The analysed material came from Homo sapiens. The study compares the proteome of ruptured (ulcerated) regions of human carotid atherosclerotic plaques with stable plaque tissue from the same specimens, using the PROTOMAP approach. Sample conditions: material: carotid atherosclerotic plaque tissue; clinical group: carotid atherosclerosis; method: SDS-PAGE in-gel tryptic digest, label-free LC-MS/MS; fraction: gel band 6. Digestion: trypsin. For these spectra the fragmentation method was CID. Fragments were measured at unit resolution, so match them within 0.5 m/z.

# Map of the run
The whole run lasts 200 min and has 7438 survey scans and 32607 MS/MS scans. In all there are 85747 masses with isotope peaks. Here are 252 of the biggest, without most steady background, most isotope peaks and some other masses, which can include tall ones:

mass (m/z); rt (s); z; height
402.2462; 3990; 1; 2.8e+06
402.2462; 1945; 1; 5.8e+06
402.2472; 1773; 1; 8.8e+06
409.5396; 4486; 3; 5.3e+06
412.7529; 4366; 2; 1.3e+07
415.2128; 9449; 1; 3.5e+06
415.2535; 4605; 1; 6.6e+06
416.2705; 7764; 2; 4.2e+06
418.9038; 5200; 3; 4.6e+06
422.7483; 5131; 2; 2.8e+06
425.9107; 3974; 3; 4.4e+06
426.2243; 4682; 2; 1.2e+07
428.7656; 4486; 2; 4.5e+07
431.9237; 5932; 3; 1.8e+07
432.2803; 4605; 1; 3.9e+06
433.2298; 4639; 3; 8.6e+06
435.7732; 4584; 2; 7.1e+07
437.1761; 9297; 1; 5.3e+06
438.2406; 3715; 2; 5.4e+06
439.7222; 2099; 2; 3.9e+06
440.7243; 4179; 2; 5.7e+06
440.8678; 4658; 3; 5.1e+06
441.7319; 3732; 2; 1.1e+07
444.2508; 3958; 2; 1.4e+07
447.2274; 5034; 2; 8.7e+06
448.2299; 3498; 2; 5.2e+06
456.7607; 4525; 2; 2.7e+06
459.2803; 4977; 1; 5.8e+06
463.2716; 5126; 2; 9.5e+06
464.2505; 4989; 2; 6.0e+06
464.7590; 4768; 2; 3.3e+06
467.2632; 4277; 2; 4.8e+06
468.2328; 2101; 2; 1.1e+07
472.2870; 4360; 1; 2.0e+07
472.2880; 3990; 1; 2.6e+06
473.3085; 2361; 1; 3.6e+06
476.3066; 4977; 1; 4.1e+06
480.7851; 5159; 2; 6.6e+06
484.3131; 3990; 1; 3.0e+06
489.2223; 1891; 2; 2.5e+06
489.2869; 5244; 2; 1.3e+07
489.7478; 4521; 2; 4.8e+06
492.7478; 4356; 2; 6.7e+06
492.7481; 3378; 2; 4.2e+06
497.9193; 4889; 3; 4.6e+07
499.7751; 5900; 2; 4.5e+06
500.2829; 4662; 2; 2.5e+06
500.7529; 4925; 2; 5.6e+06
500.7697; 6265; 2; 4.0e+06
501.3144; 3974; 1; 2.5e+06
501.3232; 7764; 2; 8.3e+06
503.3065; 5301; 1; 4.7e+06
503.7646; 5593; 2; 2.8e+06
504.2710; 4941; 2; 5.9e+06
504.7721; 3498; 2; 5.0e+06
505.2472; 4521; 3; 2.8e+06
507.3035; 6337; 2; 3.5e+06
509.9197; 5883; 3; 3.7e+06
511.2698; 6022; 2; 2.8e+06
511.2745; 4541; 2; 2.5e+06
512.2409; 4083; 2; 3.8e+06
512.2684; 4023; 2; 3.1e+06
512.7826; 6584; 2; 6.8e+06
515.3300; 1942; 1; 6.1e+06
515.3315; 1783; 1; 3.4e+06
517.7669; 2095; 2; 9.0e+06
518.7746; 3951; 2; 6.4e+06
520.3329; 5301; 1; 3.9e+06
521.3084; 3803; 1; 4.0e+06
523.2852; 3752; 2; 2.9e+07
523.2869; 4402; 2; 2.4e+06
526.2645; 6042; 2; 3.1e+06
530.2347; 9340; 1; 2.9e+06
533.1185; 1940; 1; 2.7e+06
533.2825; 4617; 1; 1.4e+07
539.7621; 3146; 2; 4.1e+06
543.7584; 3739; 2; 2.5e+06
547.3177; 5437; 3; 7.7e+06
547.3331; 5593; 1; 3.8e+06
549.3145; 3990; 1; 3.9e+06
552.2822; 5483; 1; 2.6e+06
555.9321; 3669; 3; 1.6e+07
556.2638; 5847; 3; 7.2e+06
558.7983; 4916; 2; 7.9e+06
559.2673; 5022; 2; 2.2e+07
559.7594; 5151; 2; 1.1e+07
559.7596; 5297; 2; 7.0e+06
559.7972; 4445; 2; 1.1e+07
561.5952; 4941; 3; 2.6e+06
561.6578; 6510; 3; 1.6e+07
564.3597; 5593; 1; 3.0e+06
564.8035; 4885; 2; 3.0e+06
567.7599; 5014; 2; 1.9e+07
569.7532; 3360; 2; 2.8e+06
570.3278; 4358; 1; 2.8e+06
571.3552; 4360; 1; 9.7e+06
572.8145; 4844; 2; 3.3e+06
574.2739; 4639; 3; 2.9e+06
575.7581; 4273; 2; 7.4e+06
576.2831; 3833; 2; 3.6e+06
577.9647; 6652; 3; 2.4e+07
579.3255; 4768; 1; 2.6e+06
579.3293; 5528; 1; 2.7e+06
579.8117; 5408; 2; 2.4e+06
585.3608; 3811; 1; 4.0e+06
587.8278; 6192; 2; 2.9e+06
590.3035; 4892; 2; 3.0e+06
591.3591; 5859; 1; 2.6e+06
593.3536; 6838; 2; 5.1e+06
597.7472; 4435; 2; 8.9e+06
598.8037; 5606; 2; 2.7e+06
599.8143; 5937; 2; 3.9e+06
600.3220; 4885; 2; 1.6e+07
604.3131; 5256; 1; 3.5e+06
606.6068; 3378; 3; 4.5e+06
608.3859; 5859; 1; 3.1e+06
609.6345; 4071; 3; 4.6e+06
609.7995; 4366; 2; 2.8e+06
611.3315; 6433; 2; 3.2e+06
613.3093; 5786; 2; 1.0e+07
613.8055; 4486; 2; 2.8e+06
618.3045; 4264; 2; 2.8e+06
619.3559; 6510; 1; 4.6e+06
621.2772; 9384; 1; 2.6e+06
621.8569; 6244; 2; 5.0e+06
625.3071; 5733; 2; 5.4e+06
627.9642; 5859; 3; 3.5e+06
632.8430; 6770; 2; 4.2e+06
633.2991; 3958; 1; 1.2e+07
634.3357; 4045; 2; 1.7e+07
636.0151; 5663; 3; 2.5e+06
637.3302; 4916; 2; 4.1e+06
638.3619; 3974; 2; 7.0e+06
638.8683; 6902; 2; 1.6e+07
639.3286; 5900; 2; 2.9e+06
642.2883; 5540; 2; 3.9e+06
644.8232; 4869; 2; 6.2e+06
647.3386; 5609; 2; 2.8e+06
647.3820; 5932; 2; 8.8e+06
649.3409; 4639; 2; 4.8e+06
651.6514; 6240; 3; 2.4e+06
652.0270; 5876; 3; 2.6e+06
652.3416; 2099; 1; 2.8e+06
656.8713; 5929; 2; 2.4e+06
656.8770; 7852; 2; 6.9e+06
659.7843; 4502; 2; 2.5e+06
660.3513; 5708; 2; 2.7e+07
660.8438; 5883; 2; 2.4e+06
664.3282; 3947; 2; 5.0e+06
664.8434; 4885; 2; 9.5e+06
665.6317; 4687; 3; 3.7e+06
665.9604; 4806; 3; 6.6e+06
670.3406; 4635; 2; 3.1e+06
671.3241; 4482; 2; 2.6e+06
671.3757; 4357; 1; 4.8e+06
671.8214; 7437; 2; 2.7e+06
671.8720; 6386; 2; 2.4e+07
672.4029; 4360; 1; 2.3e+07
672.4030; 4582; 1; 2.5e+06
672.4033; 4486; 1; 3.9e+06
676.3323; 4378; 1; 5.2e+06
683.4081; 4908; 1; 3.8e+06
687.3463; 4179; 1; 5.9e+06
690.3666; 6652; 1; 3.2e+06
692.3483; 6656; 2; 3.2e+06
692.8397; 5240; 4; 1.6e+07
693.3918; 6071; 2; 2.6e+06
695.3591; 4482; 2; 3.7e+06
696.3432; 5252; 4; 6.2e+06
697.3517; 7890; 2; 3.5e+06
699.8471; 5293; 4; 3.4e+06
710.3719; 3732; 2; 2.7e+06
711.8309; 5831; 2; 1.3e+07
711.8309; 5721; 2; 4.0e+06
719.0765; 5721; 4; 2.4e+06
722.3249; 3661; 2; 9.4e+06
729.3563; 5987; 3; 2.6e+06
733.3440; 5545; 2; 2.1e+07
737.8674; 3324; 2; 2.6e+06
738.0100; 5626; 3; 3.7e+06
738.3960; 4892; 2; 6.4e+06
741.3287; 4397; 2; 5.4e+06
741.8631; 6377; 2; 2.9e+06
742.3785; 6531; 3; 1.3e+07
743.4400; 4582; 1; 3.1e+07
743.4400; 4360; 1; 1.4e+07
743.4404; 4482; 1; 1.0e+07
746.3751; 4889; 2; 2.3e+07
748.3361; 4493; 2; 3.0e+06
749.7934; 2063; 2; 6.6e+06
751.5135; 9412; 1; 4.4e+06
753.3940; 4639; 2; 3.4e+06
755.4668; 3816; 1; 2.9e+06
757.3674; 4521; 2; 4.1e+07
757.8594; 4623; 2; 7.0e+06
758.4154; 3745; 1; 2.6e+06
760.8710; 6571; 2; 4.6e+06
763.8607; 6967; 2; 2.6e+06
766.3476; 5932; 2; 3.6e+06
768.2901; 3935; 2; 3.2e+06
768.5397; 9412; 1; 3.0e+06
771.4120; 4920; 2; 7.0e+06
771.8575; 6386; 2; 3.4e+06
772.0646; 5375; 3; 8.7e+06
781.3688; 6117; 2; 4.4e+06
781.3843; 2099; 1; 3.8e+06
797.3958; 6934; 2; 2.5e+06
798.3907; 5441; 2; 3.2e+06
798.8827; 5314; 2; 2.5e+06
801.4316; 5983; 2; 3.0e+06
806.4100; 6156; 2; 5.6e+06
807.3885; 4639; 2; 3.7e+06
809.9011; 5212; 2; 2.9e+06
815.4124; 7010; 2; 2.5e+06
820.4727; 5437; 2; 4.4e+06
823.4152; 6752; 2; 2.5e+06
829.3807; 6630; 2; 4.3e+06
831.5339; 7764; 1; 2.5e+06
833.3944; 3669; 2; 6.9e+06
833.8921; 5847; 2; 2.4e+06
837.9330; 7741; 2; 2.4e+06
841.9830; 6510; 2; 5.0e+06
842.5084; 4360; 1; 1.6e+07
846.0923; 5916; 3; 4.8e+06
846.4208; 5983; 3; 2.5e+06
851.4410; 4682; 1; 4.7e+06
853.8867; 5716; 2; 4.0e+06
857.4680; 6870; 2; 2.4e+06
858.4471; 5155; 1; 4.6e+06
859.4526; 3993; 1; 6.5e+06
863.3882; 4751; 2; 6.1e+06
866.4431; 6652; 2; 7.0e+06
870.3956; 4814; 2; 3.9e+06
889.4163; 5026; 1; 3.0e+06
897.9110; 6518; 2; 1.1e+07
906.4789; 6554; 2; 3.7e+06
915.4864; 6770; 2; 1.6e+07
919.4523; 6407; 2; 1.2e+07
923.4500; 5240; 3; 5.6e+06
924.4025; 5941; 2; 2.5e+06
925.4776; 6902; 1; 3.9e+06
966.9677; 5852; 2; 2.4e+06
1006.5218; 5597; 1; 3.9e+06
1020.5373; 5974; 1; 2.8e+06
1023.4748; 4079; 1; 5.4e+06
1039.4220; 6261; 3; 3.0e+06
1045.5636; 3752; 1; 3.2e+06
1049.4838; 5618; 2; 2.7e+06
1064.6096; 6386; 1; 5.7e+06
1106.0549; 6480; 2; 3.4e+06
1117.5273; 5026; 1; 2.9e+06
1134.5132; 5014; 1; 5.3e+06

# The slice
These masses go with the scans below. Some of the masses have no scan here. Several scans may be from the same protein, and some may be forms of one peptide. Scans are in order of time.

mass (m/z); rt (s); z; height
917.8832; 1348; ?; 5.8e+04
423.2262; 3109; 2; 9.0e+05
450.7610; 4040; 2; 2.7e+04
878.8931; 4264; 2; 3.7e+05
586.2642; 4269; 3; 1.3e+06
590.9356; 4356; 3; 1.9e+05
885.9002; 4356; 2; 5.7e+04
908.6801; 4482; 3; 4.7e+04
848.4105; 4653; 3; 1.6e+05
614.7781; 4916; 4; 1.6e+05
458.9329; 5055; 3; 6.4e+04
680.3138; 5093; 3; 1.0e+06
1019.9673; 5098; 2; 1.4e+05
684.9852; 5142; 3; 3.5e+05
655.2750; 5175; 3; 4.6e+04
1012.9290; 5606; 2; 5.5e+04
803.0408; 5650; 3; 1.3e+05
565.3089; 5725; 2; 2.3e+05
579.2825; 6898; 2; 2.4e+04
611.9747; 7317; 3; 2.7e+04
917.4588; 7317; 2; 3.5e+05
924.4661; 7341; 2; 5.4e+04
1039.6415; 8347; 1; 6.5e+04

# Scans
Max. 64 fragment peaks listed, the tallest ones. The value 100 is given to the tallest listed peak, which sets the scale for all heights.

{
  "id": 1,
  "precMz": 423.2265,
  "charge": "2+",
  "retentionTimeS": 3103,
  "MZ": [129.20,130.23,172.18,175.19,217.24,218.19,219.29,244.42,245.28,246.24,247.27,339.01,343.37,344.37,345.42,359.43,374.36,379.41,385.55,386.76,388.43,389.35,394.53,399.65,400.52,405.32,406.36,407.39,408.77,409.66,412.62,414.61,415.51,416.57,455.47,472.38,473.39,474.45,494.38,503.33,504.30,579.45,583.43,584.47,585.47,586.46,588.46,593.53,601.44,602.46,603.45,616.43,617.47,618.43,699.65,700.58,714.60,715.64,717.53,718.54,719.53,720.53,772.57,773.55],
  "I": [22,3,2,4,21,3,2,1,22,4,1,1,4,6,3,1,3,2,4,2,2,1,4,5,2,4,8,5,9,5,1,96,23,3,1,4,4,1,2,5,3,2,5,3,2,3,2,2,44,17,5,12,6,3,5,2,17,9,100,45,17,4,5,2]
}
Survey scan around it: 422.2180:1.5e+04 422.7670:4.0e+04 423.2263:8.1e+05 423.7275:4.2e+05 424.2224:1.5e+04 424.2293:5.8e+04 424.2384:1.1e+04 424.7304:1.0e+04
Fragment annotation:
m/z 717.53: y6
m/z 586.46: b5
m/z 129.20: y1-H2O
m/z 414.61: precursor-H2O++
m/z 718.54: y6 iso1
Proposed peptide: QDRGELK
ID confidence: 0.55

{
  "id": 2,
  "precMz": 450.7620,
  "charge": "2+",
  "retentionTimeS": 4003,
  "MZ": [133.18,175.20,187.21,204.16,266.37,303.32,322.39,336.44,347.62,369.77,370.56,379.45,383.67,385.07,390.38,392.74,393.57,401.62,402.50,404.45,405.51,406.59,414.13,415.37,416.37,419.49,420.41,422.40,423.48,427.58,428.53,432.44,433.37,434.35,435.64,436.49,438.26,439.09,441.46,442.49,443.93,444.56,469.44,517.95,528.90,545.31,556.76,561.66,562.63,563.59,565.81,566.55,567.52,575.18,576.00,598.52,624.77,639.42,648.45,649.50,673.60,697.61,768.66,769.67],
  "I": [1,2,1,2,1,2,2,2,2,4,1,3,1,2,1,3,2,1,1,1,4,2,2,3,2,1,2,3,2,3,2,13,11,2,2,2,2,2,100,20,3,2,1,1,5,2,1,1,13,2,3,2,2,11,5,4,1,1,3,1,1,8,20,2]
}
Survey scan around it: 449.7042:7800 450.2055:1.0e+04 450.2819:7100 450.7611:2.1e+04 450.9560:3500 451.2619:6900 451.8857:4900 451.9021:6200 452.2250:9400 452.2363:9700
Fragment annotation:
m/z 204.16: y2 +AN
m/z 432.44: y4 +EV
m/z 598.52: b6
m/z 697.61: b7 +V
m/z 768.66: b8 +A
m/z 769.67: b8 iso1
Proposed peptide: AGVKLEVAN
ID confidence: 0.99
Protein: Apolipoprotein B-100 (APOB, P04114)

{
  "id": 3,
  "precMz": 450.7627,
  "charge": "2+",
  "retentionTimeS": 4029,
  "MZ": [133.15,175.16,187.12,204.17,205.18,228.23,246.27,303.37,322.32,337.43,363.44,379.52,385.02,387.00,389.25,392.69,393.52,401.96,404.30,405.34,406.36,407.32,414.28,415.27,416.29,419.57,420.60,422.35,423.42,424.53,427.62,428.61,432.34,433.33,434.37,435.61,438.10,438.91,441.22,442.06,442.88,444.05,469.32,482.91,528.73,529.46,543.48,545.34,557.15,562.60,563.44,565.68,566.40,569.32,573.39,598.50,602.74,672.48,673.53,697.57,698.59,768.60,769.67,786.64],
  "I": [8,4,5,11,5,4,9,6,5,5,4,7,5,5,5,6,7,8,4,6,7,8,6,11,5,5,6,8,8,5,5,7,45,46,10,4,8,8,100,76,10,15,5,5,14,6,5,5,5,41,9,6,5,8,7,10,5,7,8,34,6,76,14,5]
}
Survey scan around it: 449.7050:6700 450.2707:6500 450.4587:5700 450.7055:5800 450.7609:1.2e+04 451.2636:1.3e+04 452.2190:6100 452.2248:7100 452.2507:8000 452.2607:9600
The same precursor as scan 2 and at about the same time. Shared peaks include that scan's b6, b7, b8, y2 and y4.
Fragment annotation:
m/z 133.15: y1 +N
m/z 204.17: y2 +A
m/z 303.37: y3 +V
m/z 432.34: y4 +E
m/z 545.34: y5 +L
m/z 673.53: y6 +K
m/z 228.23: b3 +AGV
m/z 598.50: b6 +KLE
m/z 697.57: b7 +V
m/z 768.60: b8 +A
m/z 414.28: y4-H2O
m/z 415.27: y4-NH3 or y8++
m/z 698.59: b7 iso1
m/z 769.67: b8 iso1
Proposed peptide: AGVKLEVAN
ID confidence: 0.99
Protein: Apolipoprotein B-100 (APOB, P04114)

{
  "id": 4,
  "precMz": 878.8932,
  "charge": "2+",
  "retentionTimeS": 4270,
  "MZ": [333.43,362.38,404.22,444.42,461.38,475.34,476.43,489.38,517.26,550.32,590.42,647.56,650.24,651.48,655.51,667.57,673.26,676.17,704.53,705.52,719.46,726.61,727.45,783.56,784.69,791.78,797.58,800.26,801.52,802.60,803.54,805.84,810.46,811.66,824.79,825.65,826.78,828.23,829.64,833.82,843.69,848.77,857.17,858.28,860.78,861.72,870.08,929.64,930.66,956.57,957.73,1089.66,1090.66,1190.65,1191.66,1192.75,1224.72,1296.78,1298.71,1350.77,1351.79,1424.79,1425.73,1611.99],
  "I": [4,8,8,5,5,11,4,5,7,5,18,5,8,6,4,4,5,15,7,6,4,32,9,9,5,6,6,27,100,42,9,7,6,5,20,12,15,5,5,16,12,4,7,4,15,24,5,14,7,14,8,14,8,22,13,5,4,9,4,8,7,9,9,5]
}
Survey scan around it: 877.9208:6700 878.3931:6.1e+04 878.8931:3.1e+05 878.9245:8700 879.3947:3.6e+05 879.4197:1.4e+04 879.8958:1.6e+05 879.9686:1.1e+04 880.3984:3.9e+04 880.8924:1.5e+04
Fragment annotation:
m/z 333.43: y3 +GEK
m/z 461.38: y4 +Q
m/z 647.56: y5 +W
m/z 704.53: y6 +G
m/z 801.52: y7 +P
m/z 929.64: y8 +K
m/z 1089.66: y9 +C(cam)
m/z 1190.65: y10 +T
m/z 1350.77: y11 +C(cam)
m/z 676.17: y11++
m/z 726.61: y12++ +T
m/z 800.26: y13++ +F
m/z 843.69: y14++ +S
m/z 956.57: b8
m/z 1296.78: b11 +PGW
m/z 1424.79: b12 +Q
m/z 444.42: y4-NH3
m/z 783.56: y7-H2O
m/z 550.32: b5-NH3
m/z 810.46: b7-H2O
m/z 870.08: precursor-H2O++
m/z 784.69: y7-H2O iso1
m/z 802.60: y7 iso1
m/z 930.66: y8 iso1
m/z 957.73: b8 iso1
m/z 1090.66: y9 iso1
m/z 1191.66: y10 iso1
m/z 1351.79: y11 iso1
m/z 1425.73: b12 iso1
Proposed peptide: ASFTC(cam)TC(cam)KPGWQGEK
ID confidence: 0.99
Protein: Vitamin K-dependent protein S (PROS1, P07225)

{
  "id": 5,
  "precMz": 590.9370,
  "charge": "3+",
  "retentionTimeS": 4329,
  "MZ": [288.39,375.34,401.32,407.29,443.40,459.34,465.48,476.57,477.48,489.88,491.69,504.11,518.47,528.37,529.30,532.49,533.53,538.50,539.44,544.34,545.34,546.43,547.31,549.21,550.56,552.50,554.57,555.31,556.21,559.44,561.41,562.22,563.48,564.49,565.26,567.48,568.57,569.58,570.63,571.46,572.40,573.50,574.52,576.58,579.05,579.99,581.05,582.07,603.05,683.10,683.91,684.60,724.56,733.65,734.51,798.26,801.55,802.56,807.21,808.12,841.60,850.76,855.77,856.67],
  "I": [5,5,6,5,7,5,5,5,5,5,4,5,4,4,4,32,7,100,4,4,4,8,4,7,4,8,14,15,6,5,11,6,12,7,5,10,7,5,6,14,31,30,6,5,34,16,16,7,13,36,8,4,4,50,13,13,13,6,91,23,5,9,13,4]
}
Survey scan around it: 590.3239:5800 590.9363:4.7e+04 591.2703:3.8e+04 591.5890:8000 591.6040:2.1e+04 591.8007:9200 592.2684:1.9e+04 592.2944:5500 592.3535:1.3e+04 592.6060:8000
Compared with scan 4, the neutral mass is about 14.02 Da heavier. The peaks in common include scan 4's y7. Moved by the same mass, divided by the ion's charge: that scan's y11++ to 683.10, y12++ to 733.65, y13++ to 807.21, y14++ to 850.76.
Fragment annotation:
m/z 801.55: y7
m/z 401.32: y7++
m/z 552.50: y9++ +C(pam)K
m/z 603.05: y10++ +T
m/z 683.10: y11++ +C(cam)
m/z 733.65: y12++ +T
m/z 807.21: y13++ +F
m/z 538.50: y13+++
m/z 850.76: y14++ +S
m/z 407.29: b4
m/z 567.48: y14+++ or b5
m/z 802.56: y7 iso1
Proposed peptide: ASFTC(cam)TC(pam)KPGWQGEK
ID confidence: 0.85
Protein: Vitamin K-dependent protein S (PROS1, P07225)

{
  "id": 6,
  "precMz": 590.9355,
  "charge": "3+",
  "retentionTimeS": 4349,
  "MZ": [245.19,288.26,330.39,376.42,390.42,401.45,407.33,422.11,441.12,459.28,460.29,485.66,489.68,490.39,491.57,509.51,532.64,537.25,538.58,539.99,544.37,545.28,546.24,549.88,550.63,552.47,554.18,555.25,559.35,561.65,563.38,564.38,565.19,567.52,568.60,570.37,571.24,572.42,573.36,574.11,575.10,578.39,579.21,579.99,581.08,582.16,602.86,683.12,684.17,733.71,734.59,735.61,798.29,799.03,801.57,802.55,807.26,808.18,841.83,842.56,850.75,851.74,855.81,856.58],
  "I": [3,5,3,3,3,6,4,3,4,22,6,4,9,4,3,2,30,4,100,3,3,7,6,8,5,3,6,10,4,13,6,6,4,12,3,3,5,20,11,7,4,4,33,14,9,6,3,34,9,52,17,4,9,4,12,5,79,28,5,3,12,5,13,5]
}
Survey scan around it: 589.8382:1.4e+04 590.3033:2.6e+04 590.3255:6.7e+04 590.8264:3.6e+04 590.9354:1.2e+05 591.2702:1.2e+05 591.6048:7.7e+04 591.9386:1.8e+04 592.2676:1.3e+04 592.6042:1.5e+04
The same precursor as scan 5 and at about the same time. Recurring here: scan 5's b4, y7, y10++, y11++, y12++, y13++, y13+++ and y14++.
Fragment annotation:
m/z 801.57: y7
m/z 602.86: y10++ +TC(pam)K
m/z 683.12: y11++ +C(cam)
m/z 733.71: y12++ +T
m/z 807.26: y13++ +F
m/z 538.58: y13+++
m/z 850.75: y14++ +S
m/z 407.33: b4
m/z 567.52: y14+++ or b5
m/z 802.55: y7 iso1
Proposed peptide: ASFTC(cam)TC(pam)KPGWQGEK
ID confidence: 0.85
Protein: Vitamin K-dependent protein S (PROS1, P07225)

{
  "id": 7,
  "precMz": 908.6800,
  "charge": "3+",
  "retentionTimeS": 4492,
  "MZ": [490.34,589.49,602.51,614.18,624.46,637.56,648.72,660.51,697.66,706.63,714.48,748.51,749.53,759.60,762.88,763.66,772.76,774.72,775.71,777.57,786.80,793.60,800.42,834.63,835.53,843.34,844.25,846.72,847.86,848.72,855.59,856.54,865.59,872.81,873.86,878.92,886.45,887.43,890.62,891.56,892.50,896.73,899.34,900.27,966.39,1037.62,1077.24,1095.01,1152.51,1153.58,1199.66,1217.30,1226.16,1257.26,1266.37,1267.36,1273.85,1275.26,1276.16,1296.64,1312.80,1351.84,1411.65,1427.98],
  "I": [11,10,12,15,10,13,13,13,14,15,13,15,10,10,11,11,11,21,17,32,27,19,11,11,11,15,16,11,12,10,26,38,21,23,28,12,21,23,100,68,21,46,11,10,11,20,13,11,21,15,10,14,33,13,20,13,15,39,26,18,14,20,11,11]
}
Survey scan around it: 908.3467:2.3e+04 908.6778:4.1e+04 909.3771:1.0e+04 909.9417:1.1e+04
Fragment annotation:
m/z 793.60: y6
m/z 1037.62: y8 +ED
m/z 1152.51: y9 +D
m/z 1296.64: y11 +GS
m/z 1411.65: y12 +D
m/z 762.88: y13++ +L
m/z 966.39: b17++
m/z 1226.16: b21++
m/z 1275.26: b22++ +V
m/z 660.51: y5-H2O
m/z 1153.58: y9 iso1
Proposed peptide: HLVC(cam)N(deam)GDQDC(cam)LDGSDEDDC(cam)EDVR
ID confidence: 0.50
Other contenders: HLVC(cam)NGDQDC(cam)LDGSDEDDC(cam)EDVR with an M+1 precursor, probability 0.15; HLVC(cam)NGDQ(deam)DC(cam)LDGSDEDDC(cam)EDVR, probability 0.05
Protein: Complement component C8 alpha chain (C8A, P07357), if the peptide is right

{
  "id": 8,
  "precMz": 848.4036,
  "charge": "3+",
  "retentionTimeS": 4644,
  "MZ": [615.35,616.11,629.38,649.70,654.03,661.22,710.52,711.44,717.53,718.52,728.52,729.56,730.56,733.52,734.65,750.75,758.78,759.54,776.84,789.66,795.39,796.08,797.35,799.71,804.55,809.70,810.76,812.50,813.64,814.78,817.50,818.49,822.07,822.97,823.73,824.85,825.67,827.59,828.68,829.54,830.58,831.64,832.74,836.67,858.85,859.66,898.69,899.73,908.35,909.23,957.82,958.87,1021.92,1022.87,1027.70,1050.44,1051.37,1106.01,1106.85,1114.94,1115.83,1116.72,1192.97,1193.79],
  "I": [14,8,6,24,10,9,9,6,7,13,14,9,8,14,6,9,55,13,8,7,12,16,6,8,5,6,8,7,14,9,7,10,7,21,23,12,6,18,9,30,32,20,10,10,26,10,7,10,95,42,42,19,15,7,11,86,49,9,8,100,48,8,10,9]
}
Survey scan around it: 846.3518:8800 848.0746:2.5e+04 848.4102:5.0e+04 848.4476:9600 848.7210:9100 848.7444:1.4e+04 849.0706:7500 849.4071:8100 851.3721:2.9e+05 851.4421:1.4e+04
Fragment annotation:
m/z 717.53: y7
m/z 615.35: y14++
m/z 758.78: y17++ +GN(deam)D
m/z 823.73: y18++ +E
m/z 908.35: y20++ +VA
m/z 957.82: y21++ +V
m/z 1050.44: y23++ +GQ
m/z 1114.94: y24++ +E
m/z 796.08: y26+++ +GV
m/z 629.38: b7
m/z 728.52: b8 +V
m/z 827.59: b9 +V
m/z 898.69: b10 +A
m/z 1027.70: b11 +E
m/z 710.52: b8-H2O
m/z 729.56: b8 iso1
m/z 828.68: b9 iso1
Proposed peptide: ASGVEGQVVAEGN(deam)DGGGGAGRPSLGSEK
ID confidence: 0.80
Protein: Coiled-coil domain-containing protein 80 (CCDC80, Q76M96), if the peptide is right

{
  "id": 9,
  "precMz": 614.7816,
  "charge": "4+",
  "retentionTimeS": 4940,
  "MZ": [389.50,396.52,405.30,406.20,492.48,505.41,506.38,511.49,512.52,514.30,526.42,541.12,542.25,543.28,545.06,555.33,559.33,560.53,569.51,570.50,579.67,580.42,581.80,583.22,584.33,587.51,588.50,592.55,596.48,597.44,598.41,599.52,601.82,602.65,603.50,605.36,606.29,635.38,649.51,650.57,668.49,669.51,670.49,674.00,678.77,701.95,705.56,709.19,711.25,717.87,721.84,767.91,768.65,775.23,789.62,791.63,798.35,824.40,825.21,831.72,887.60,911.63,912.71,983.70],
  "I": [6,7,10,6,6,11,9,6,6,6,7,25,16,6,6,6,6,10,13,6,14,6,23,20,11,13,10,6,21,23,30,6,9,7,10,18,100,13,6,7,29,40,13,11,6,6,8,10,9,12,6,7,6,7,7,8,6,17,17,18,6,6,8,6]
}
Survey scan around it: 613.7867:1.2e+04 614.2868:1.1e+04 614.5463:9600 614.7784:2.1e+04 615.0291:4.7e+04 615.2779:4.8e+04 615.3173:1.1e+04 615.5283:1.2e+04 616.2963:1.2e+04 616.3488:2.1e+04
Fragment annotation: no assignments
Proposed peptide: unidentified

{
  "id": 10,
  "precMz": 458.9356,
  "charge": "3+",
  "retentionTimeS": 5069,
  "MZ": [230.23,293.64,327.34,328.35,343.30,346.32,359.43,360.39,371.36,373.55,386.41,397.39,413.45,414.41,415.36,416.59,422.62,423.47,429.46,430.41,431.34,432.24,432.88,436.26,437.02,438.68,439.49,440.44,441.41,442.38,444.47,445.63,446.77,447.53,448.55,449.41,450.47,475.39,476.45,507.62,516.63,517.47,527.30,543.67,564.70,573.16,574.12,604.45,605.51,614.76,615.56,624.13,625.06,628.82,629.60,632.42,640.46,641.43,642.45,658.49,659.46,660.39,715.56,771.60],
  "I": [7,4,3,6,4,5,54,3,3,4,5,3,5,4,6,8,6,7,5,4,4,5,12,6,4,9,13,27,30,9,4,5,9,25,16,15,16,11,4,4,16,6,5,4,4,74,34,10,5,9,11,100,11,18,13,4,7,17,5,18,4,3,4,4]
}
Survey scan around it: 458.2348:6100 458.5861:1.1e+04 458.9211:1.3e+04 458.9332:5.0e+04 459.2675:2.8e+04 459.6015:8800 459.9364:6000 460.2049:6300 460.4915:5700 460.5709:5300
Fragment annotation:
m/z 604.45: y5
m/z 359.43: y6++ +I
m/z 624.13: y10++
m/z 658.49: b5
m/z 771.60: b6 +I
m/z 450.47: b7++ +Q
m/z 441.41: b7-H2O++
m/z 659.46: b5 iso1
Proposed peptide: QLFRIIQMPTK
ID confidence: 0.90
Protein: TBC1 domain family member 31 (TBC1D31, Q96DN5)

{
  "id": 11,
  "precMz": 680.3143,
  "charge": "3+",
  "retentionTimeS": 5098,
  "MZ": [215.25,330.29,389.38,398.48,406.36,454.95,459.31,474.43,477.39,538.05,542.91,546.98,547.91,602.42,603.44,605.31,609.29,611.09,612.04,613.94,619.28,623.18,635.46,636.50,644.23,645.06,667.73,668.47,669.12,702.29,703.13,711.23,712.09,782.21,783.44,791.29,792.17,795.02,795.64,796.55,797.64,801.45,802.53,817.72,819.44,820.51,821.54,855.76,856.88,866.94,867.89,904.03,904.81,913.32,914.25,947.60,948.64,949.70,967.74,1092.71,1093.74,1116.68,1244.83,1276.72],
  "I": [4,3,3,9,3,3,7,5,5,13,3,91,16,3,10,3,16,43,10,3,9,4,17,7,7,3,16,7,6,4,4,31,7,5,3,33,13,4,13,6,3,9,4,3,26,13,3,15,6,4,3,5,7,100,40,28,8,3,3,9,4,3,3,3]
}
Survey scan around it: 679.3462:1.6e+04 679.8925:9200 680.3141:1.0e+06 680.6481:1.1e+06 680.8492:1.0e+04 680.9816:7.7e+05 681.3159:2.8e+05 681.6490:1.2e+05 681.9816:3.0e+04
Fragment annotation:
m/z 406.36: y3 +VC(cam)K
m/z 477.39: y4 +A
m/z 635.46: y6 +GT
m/z 795.64: y7 +C(cam)
m/z 398.48: y7++
m/z 454.95: y8++ +I
m/z 1092.71: y10 +PS
m/z 546.98: y10++
m/z 611.09: y11++ +K
m/z 667.73: y12++ +L
m/z 711.23: y13++ +S
m/z 791.29: y14++ +C(cam)
m/z 855.76: y15++ +E
m/z 913.32: y16++ +D
m/z 609.29: y16+++
m/z 215.25: b2 +DV
m/z 330.29: b3 +D
m/z 459.31: b4 +E
m/z 619.28: b5 +C(cam)
m/z 819.44: b7 +SL
m/z 947.60: b8 +K
m/z 1244.83: b11 +PSI
m/z 623.18: b11++
m/z 817.72: b15++
m/z 866.94: b16++ +V
m/z 538.05: y10-H2O++
m/z 801.45: b7-H2O
m/z 613.94: b11-H2O++
m/z 636.50: y6 iso1
m/z 796.55: y7 iso1
m/z 802.53: b7-H2O iso1
m/z 820.51: b7 iso1
m/z 948.64: b8 iso1
m/z 1093.74: y10 iso1
Proposed peptide: DVDEC(cam)SLKPSIC(cam)GTAVC(cam)K
ID confidence: 0.99
Protein: Vitamin K-dependent protein S (PROS1, P07225)

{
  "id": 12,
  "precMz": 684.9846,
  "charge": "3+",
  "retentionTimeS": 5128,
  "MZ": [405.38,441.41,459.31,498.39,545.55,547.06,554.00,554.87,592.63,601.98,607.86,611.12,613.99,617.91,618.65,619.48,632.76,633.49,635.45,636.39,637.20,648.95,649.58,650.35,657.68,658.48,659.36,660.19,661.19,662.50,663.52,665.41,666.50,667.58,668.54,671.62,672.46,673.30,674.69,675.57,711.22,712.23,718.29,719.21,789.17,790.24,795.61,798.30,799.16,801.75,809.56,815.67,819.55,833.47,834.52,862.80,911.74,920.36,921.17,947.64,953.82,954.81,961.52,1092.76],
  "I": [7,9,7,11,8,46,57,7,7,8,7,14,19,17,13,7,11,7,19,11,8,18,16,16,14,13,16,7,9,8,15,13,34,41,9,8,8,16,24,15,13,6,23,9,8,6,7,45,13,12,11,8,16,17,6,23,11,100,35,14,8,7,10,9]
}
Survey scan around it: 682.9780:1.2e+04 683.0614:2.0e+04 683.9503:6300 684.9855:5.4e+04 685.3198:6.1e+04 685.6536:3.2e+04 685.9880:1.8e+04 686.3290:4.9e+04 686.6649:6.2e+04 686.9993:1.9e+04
Against scan 11, this peptide measures about 14.01 Da heavier. The peaks in common include that scan's y6 and y10++. Moved by the same mass, divided by the ion's charge: that scan's b8 to 961.52, y11++ to 617.91, y12++ to 674.69, y13++ to 718.29, y14++ to 798.30.
Fragment annotation:
m/z 635.45: y6
m/z 498.39: y9++ +SIC(cam)
m/z 547.06: y10++ +P
m/z 617.91: y11++ +K(me)
m/z 674.69: y12++ +L
m/z 718.29: y13++ +S
m/z 798.30: y14++ +C(cam)
m/z 862.80: y15++ +E
m/z 920.36: y16++ +D
m/z 961.52: b8
m/z 953.82: b17++
Proposed peptide: DVDEC(cam)SLK(me)PSIC(cam)GTAVC(cam)K
ID confidence: 0.70
Other contenders: DVDE(me)C(cam)SLKPSIC(cam)GTAVC(cam)K, probability 0.05
Protein: Vitamin K-dependent protein S (PROS1, P07225), if the peptide is right

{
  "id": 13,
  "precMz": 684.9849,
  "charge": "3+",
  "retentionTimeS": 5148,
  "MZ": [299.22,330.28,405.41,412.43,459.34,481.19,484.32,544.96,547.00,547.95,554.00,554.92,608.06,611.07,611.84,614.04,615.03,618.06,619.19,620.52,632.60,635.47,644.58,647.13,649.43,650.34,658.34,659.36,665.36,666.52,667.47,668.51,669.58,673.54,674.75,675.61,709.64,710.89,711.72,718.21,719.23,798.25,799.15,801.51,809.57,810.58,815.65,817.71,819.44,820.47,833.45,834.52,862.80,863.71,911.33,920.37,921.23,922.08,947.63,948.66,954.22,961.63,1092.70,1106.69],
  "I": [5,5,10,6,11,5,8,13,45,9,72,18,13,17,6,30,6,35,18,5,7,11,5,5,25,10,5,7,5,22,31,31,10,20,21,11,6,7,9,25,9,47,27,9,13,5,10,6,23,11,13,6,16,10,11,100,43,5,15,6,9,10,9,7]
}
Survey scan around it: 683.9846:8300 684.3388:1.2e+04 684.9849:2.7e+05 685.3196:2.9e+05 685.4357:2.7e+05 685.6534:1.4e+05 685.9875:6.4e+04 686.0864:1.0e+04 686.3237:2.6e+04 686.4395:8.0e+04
Compared with scan 11, the neutral mass is about 14.01 Da heavier. Recurring here: scan 11's b3, b4, b7, b8 and y6. Shifted by that mass, divided by the ion's charge: scan 11's y7 to 809.57, y7++ to 405.41, y10 to 1106.69, y10++ to 554.00, y11++ to 618.06.
Fragment annotation:
m/z 635.47: y6
m/z 809.57: y7 +C(pam)
m/z 405.41: y7++
m/z 1106.69: y10 +PSI
m/z 554.00: y10++
m/z 618.06: y11++ +K
m/z 412.43: y11+++
m/z 674.75: y12++ +L
m/z 718.21: y13++ +S
m/z 798.25: y14++ +C(cam)
m/z 862.80: y15++ +E
m/z 920.37: y16++ +D
m/z 330.28: b3 +DVD
m/z 459.34: b4 +E
m/z 819.44: b7 +C(cam)SL
m/z 947.63: b8 +K
m/z 954.22: b17++
m/z 801.51: b7-H2O
m/z 815.65: b15-H2O++
m/z 614.04: b11-H2O++ or y16+++
m/z 810.58: y7 iso1
m/z 820.47: b7 iso1
m/z 948.66: b8 iso1
Proposed peptide: DVDEC(cam)SLKPSIC(pam)GTAVC(cam)K
ID confidence: 0.70
Protein: Vitamin K-dependent protein S (PROS1, P07225), if the peptide is right

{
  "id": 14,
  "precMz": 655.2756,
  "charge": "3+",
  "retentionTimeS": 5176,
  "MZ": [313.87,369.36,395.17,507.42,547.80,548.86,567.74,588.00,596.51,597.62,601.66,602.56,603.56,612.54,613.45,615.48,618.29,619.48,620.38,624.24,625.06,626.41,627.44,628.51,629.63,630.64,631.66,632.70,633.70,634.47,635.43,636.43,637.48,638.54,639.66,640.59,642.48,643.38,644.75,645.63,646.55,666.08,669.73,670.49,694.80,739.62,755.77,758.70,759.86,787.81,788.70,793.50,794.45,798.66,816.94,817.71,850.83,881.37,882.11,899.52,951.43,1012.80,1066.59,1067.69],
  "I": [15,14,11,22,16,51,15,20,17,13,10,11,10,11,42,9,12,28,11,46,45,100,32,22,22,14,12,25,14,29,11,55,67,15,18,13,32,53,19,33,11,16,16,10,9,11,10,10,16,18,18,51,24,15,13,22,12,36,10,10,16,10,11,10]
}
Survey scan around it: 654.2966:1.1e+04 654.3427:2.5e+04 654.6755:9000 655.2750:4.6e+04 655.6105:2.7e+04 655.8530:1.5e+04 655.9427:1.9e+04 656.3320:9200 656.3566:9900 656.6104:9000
Fragment annotation:
m/z 369.36: y3 +PPR
m/z 626.41: y5 +PC(cam)
m/z 313.87: y5++
m/z 739.62: y6 +L
m/z 899.52: y7 +C(cam)
m/z 507.42: y8++ +N
m/z 666.08: y11++ +PGY
m/z 634.47: b5
m/z 951.43: b8 +PGY
m/z 613.45: b10++ +NC(cam)
m/z 798.66: b13++ +LPC(cam)
m/z 881.37: y7-H2O
m/z 627.44: y5 iso1
m/z 635.43: b5 iso1
Proposed peptide: C(pam)ENTDPGYNC(cam)LPC(cam)PPR
ID confidence: 0.35
Protein: Thrombospondin-1 (THBS1, P07996), if the peptide is right

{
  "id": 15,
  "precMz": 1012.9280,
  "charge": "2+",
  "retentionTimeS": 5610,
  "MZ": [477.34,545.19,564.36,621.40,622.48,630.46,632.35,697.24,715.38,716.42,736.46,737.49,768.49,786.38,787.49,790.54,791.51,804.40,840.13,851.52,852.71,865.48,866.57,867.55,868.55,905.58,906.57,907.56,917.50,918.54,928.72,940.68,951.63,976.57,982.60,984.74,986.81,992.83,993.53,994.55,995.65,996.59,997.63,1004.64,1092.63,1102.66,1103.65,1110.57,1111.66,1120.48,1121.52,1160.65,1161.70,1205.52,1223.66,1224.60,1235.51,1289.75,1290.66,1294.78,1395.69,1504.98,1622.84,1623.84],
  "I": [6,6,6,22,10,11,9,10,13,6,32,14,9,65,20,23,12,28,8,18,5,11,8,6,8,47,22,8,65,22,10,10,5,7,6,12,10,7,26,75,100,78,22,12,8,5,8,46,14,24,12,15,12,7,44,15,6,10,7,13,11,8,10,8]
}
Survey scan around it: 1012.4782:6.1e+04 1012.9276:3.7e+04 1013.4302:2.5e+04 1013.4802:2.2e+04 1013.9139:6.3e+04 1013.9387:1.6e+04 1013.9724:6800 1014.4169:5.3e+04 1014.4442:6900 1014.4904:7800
Fragment annotation:
m/z 630.46: y6
m/z 790.54: y7 +C(cam)
m/z 905.58: y8 +D
m/z 1004.64: y9 +V
m/z 1103.65: y10 +V
m/z 1160.65: y11 +G
m/z 1289.75: y12 +E
m/z 1504.98: y14 +SQ
m/z 840.13: y15++ +C(pam)
m/z 736.46: b6
m/z 865.48: b7 +E
m/z 1120.48: b10 +GVV
m/z 1235.51: b11 +D
m/z 1395.69: b12 +C(cam)
m/z 1622.84: b15 +GGI
m/z 1102.66: b10-H2O
m/z 993.53: a9
m/z 1092.63: a10
m/z 737.49: b6 iso1
m/z 791.51: y7 iso1
m/z 906.57: y8 iso1
m/z 1121.52: b10 iso1
m/z 1161.70: y11 iso1
m/z 1290.66: y12 iso1
m/z 1623.84: b15 iso1
Proposed peptide: DC(cam)AC(pam)SQEGVVDC(cam)GGIDLR
ID confidence: 0.60
Protein: Podocan (PODN, Q7Z5L7), if the peptide is right

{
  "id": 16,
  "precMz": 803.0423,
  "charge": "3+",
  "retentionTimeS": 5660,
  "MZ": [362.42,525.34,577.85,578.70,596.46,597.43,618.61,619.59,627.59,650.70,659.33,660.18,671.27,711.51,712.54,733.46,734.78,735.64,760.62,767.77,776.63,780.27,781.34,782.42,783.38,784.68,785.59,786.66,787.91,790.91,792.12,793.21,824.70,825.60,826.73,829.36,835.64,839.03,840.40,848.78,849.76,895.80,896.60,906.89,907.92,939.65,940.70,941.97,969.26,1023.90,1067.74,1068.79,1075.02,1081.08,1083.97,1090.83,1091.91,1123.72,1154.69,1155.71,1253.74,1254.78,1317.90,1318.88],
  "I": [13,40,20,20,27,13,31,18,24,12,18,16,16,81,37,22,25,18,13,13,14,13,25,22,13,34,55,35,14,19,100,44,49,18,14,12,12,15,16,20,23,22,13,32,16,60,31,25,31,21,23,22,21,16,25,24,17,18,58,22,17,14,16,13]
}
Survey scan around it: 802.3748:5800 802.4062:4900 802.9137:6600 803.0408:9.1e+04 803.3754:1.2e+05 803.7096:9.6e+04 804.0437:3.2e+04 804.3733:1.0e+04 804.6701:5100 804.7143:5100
Fragment annotation:
m/z 362.42: y3 +NTK
m/z 525.34: y4 +Y
m/z 596.46: y5 +A
m/z 711.51: y6 +D
m/z 824.70: y7 +L
m/z 939.65: y8 +D
m/z 1067.74: y9 +Q
m/z 1154.69: y10 +S
m/z 577.85: y10++
m/z 1317.90: y11 +Y
m/z 895.80: y15++
m/z 969.26: y16++ +F
m/z 618.61: b5
m/z 1090.83: b9
m/z 1253.74: b10 +Y
m/z 627.59: b10++
m/z 671.27: b11++ +S
m/z 906.89: b15++
m/z 941.97: b16++ +A
m/z 1023.90: b17++ +Y
m/z 597.43: y5 iso1
m/z 712.54: y6 iso1
m/z 825.60: y7 iso1
m/z 940.70: y8 iso1
m/z 1091.91: b9 iso1
m/z 1155.71: y10 iso1
m/z 1254.78: b10 iso1
m/z 1318.88: y11 iso1
Proposed peptide: LKTQFNNN(deam)EYSQDLDAYNTK
ID confidence: 0.40
Other contenders: LKTQFN(deam)NNEYSQDLDAYNTK, probability 0.40; LKTQFNN(deam)NEYSQDLDAYNTK, probability 0.10; LKTQ(deam)FNNNEYSQDLDAYNTK, probability 0.05
Protein: Apolipoprotein B-100 (APOB, P04114)

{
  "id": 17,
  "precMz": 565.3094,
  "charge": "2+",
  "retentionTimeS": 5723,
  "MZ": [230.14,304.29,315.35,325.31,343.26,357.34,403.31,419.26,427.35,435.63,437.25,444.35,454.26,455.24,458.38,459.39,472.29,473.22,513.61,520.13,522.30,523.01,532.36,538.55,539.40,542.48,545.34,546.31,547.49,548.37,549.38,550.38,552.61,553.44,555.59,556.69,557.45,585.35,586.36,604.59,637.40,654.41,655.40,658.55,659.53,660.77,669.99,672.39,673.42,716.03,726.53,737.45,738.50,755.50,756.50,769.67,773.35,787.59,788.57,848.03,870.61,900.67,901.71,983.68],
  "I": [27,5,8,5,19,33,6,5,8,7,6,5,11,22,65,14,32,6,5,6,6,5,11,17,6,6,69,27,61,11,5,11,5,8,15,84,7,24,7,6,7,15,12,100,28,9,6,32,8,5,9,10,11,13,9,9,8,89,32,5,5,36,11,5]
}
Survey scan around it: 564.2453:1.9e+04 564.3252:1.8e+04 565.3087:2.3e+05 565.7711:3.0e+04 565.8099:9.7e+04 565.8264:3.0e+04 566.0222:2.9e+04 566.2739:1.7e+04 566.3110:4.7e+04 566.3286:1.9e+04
Fragment annotation:
m/z 357.34: y3 +PLK
m/z 458.38: y4 +T
m/z 545.34: y5 +S
m/z 658.55: y6 +L
m/z 787.59: y7 +E
m/z 900.67: y8 +L
m/z 230.14: b2 +NN(deam)
m/z 343.26: b3 +L
m/z 472.29: b4 +E
m/z 585.35: b5 +L
m/z 672.39: b6 +S
m/z 773.35: b7 +T
m/z 870.61: b8 +P
m/z 983.68: b9 +L
m/z 325.31: b3-H2O
m/z 454.26: b4-H2O
m/z 455.24: b4-NH3
m/z 654.41: b6-H2O
m/z 755.50: b7-H2O
m/z 315.35: a3
m/z 444.35: a4
m/z 556.69: precursor-H2O++
m/z 459.39: y4 iso1
m/z 473.22: b4 iso1
m/z 546.31: y5 iso1
m/z 586.36: b5 iso1
m/z 659.53: y6 iso1
m/z 673.42: b6 iso1
m/z 788.57: y7 iso1
m/z 901.71: y8 iso1
Proposed peptide: NN(deam)LELSTPLK
ID confidence: 0.70
Other contenders: N(deam)NLELSTPLK, probability 0.30
Protein: Vitamin K-dependent protein S (PROS1, P07225)

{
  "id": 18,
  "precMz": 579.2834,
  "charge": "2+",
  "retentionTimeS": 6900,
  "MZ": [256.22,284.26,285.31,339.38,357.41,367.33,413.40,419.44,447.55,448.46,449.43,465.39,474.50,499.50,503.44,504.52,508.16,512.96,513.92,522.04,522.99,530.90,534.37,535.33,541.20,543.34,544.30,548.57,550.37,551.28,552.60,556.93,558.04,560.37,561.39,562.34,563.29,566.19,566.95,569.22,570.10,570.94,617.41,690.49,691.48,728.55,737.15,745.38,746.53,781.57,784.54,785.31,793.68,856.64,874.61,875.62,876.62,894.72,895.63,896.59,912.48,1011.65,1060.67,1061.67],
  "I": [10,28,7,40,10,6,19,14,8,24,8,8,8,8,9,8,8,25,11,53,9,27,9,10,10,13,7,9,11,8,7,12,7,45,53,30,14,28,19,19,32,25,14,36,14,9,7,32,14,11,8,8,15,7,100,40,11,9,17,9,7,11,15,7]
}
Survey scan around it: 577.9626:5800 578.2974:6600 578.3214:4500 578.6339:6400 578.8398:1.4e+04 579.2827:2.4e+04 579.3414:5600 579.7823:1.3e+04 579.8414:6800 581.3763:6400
Fragment annotation:
m/z 503.44: y4
m/z 617.41: y5 +N
m/z 745.38: y6 +Q
m/z 874.61: y7 +E
m/z 1060.67: y8 +W
m/z 530.90: y8++
m/z 284.26: b2 +PW
m/z 413.40: b3 +E
m/z 541.20: b4 +Q
m/z 784.54: b6 +NE
m/z 912.48: b7 +Q
m/z 1011.65: b8 +V
m/z 357.41: y3-NH3
m/z 728.55: y6-NH3
m/z 856.64: y7-H2O
m/z 256.22: a2
m/z 570.10: precursor-H2O++
m/z 746.53: y6 iso1
m/z 875.62: y7 iso1
m/z 1061.67: y8 iso1
Proposed peptide: PWEQNEQVK
ID confidence: 0.99
Protein: Apolipoprotein B-100 (APOB, P04114)

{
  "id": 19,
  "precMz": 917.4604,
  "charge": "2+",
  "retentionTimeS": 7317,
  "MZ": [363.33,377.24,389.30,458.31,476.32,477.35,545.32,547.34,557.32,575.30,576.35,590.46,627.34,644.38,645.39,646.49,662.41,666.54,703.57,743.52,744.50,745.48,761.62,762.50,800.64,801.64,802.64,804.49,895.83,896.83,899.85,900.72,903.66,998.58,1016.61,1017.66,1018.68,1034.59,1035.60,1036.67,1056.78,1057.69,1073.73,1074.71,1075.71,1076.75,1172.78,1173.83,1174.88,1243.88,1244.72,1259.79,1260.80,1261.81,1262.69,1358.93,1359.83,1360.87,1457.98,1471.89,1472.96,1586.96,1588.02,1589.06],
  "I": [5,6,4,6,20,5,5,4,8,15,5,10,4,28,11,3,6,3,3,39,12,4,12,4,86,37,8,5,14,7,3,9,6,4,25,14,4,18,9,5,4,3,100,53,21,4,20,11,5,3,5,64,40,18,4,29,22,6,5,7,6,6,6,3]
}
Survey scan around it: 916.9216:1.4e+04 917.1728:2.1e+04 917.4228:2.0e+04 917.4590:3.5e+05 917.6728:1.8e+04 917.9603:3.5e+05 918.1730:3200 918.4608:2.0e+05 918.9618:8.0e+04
Fragment annotation:
m/z 363.33: y3 +DTK
m/z 590.46: y5 +NL
m/z 703.57: y6 +L
m/z 800.64: y7 +P
m/z 1073.73: y9 +C(cam)L
m/z 1172.78: y10 +V
m/z 1259.79: y11 +S
m/z 1358.93: y12 +V
m/z 1457.98: y13 +V
m/z 377.24: b3 +SC(cam)E
m/z 575.30: b5 +VV
m/z 662.41: b6 +S
m/z 761.62: b7 +V
m/z 1034.59: b9 +C(cam)L
m/z 1244.72: b11 +PL
m/z 1471.89: b13 +NL
m/z 458.31: b4-H2O
m/z 557.32: b5-H2O
m/z 644.38: b6-H2O
m/z 743.52: b7-H2O
m/z 1016.61: b9-H2O
m/z 547.34: a5
m/z 476.32: b4 or y4
m/z 576.35: b5 iso1
m/z 645.39: b6-H2O iso1
m/z 744.50: b7-H2O iso1
m/z 762.50: b7 iso1
m/z 801.64: y7 iso1
m/z 1017.66: b9-H2O iso1
m/z 1035.60: b9 iso1
m/z 1074.71: y9 iso1
m/z 1173.83: y10 iso1
m/z 1260.80: y11 iso1
m/z 1359.83: y12 iso1
m/z 1472.96: b13 iso1
Proposed peptide: SC(cam)EVVSVC(cam)LPLNLDTK
ID confidence: 0.99
Protein: Vitamin K-dependent protein S (PROS1, P07225)

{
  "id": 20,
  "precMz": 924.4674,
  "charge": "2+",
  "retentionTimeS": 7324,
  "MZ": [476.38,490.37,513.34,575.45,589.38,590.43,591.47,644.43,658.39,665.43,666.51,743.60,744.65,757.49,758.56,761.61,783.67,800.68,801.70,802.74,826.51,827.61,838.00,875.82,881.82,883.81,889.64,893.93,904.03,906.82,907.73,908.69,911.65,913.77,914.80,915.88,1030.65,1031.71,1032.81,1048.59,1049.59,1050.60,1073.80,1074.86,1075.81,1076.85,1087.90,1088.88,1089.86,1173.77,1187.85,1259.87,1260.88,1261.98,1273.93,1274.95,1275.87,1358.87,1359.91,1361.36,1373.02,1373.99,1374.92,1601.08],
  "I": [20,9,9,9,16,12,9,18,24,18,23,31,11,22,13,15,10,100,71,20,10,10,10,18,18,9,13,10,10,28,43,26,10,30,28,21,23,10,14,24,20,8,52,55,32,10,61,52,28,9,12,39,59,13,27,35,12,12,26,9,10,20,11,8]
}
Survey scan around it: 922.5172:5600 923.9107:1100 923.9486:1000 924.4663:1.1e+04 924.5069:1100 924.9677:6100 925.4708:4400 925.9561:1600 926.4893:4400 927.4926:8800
Against scan 19, the neutral mass is about 14.01 Da heavier. Recurring here: scan 19's b5, b7 and y7. Shifted by that mass: that scan's b9 to 1048.59, y9 to 1087.90, y11 to 1273.93, y12 to 1373.02.
Fragment annotation:
m/z 800.68: y7
m/z 913.77: y8 +L
m/z 1087.90: y9 +C(pam)
m/z 1273.93: y11 +SV
m/z 1373.02: y12 +V
m/z 575.45: b5
m/z 761.61: b7 +SV
m/z 1048.59: b9 +C(pam)L
m/z 783.67: y7-NH3
m/z 644.43: b6-H2O
m/z 743.60: b7-H2O
m/z 1030.65: b9-H2O
m/z 476.38: b4 or y4
m/z 1601.08: y14 or b14
m/z 744.65: b7-H2O iso1
m/z 1031.71: b9-H2O iso1
m/z 1049.59: b9 iso1
m/z 1088.88: y9 iso1
Proposed peptide: SC(cam)EVVSVC(pam)LPLNLDTK
ID confidence: 0.90
Protein: Vitamin K-dependent protein S (PROS1, P07225)

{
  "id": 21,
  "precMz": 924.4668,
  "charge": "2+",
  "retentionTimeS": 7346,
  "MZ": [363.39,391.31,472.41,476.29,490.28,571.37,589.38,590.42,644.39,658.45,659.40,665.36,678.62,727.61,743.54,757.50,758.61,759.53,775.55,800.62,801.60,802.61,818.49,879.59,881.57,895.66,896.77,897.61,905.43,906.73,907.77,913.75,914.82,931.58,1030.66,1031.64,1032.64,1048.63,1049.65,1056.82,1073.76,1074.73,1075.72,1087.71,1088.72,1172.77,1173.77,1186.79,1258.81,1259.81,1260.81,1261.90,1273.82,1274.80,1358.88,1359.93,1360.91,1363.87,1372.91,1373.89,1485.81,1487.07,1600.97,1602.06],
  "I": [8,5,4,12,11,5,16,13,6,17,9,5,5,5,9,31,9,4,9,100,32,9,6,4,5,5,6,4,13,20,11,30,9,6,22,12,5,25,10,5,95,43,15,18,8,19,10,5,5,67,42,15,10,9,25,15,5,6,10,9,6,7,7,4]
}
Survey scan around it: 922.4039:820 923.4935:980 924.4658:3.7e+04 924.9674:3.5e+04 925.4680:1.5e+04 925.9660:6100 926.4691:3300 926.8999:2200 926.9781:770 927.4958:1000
Compared with scan 19, the neutral mass is about 14.01 Da heavier. Recurring here: scan 19's y5, y7, y9, y10, y11 and y12. Shifted by that mass: scan 19's b3 to 391.31, b5 to 589.38, b7 to 775.55, b9 to 1048.63, b11 to 1258.81.
Fragment annotation:
m/z 476.29: y4
m/z 590.42: y5 +N
m/z 800.62: y7 +PL
m/z 913.75: y8 +L
m/z 1073.76: y9 +C(cam)
m/z 1172.77: y10 +V
m/z 1259.81: y11 +S
m/z 1358.88: y12 +V
m/z 391.31: b3 +SC(cam)E(me)
m/z 490.28: b4 +V
m/z 589.38: b5 +V
m/z 775.55: b7 +SV
m/z 1048.63: b9 +C(cam)L
m/z 1258.81: b11 +PL
m/z 1372.91: b12 +N
m/z 1485.81: b13 +L
m/z 895.66: y8-H2O
m/z 896.77: y8-NH3
m/z 472.41: b4-H2O
m/z 571.37: b5-H2O
m/z 658.45: b6-H2O
m/z 757.50: b7-H2O
m/z 1030.66: b9-H2O
m/z 659.40: b6-H2O iso1
m/z 758.61: b7-H2O iso1
m/z 801.60: y7 iso1
m/z 897.61: y8-NH3 iso1
m/z 914.82: y8 iso1
m/z 1031.64: b9-H2O iso1
m/z 1049.65: b9 iso1
m/z 1074.73: y9 iso1
m/z 1173.77: y10 iso1
m/z 1260.81: y11 iso1
m/z 1359.93: y12 iso1
m/z 1373.89: b12 iso1
Proposed peptide: SC(cam)E(me)VVSVC(cam)LPLNLDTK
ID confidence: 0.85
Protein: Vitamin K-dependent protein S (PROS1, P07225)

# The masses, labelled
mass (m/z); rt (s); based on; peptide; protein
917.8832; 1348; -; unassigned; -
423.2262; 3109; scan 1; QDRGELK (uncertain); -
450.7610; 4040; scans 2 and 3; AGVKLEVAN; APOB
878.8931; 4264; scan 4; ASFTC(cam)TC(cam)KPGWQGEK; PROS1
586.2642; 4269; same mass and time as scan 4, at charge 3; ASFTC(cam)TC(cam)KPGWQGEK; PROS1
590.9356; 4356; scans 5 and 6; ASFTC(cam)TC(pam)KPGWQGEK; PROS1
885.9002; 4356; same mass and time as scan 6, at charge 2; ASFTC(cam)TC(pam)KPGWQGEK; PROS1
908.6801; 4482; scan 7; HLVC(cam)N(deam)GDQDC(cam)LDGSDEDDC(cam)EDVR (uncertain); C8A, if the peptide is right
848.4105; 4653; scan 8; ASGVEGQVVAEGN(deam)DGGGGAGRPSLGSEK (uncertain); CCDC80, if the peptide is right
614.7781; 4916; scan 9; unassigned; -
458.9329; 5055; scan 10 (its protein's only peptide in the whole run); QLFRIIQMPTK; TBC1D31 (rests on one peptide)
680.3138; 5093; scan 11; DVDEC(cam)SLKPSIC(cam)GTAVC(cam)K; PROS1
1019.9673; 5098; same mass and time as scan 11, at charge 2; DVDEC(cam)SLKPSIC(cam)GTAVC(cam)K; PROS1
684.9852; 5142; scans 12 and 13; DVDEC(cam)SLKPSIC(pam)GTAVC(cam)K (uncertain); PROS1, if the peptide is right
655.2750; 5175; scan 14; C(pam)ENTDPGYNC(cam)LPC(cam)PPR (only a guess); THBS1, if the peptide is right
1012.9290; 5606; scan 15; DC(cam)AC(pam)SQEGVVDC(cam)GGIDLR (uncertain); PODN, if the peptide is right
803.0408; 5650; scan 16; LKTQFNNN(deam)EYSQDLDAYNTK (site uncertain); APOB
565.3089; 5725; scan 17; NN(deam)LELSTPLK (site uncertain); PROS1
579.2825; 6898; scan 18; PWEQNEQVK; APOB
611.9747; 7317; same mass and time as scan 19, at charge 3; SC(cam)EVVSVC(cam)LPLNLDTK; PROS1
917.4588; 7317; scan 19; SC(cam)EVVSVC(cam)LPLNLDTK; PROS1
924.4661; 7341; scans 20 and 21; SC(cam)EVVSVC(pam)LPLNLDTK; PROS1
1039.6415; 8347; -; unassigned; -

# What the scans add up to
- Scans 2, 3, 16 and 18: 3 peptides of Apolipoprotein B-100 (APOB, P04114). These scans cover residues 582-590, 860-868 and 1983-2002 of its 4563 residues.
- Scans 4, 5, 6, 11, 17, 19, 20 and 21: 4 peptides of Vitamin K-dependent protein S (PROS1, P07225). These scans cover residues 139-153, 201-218, 281-296 and 582-591 of its 676 residues. Scans 12 and 13 may belong here too.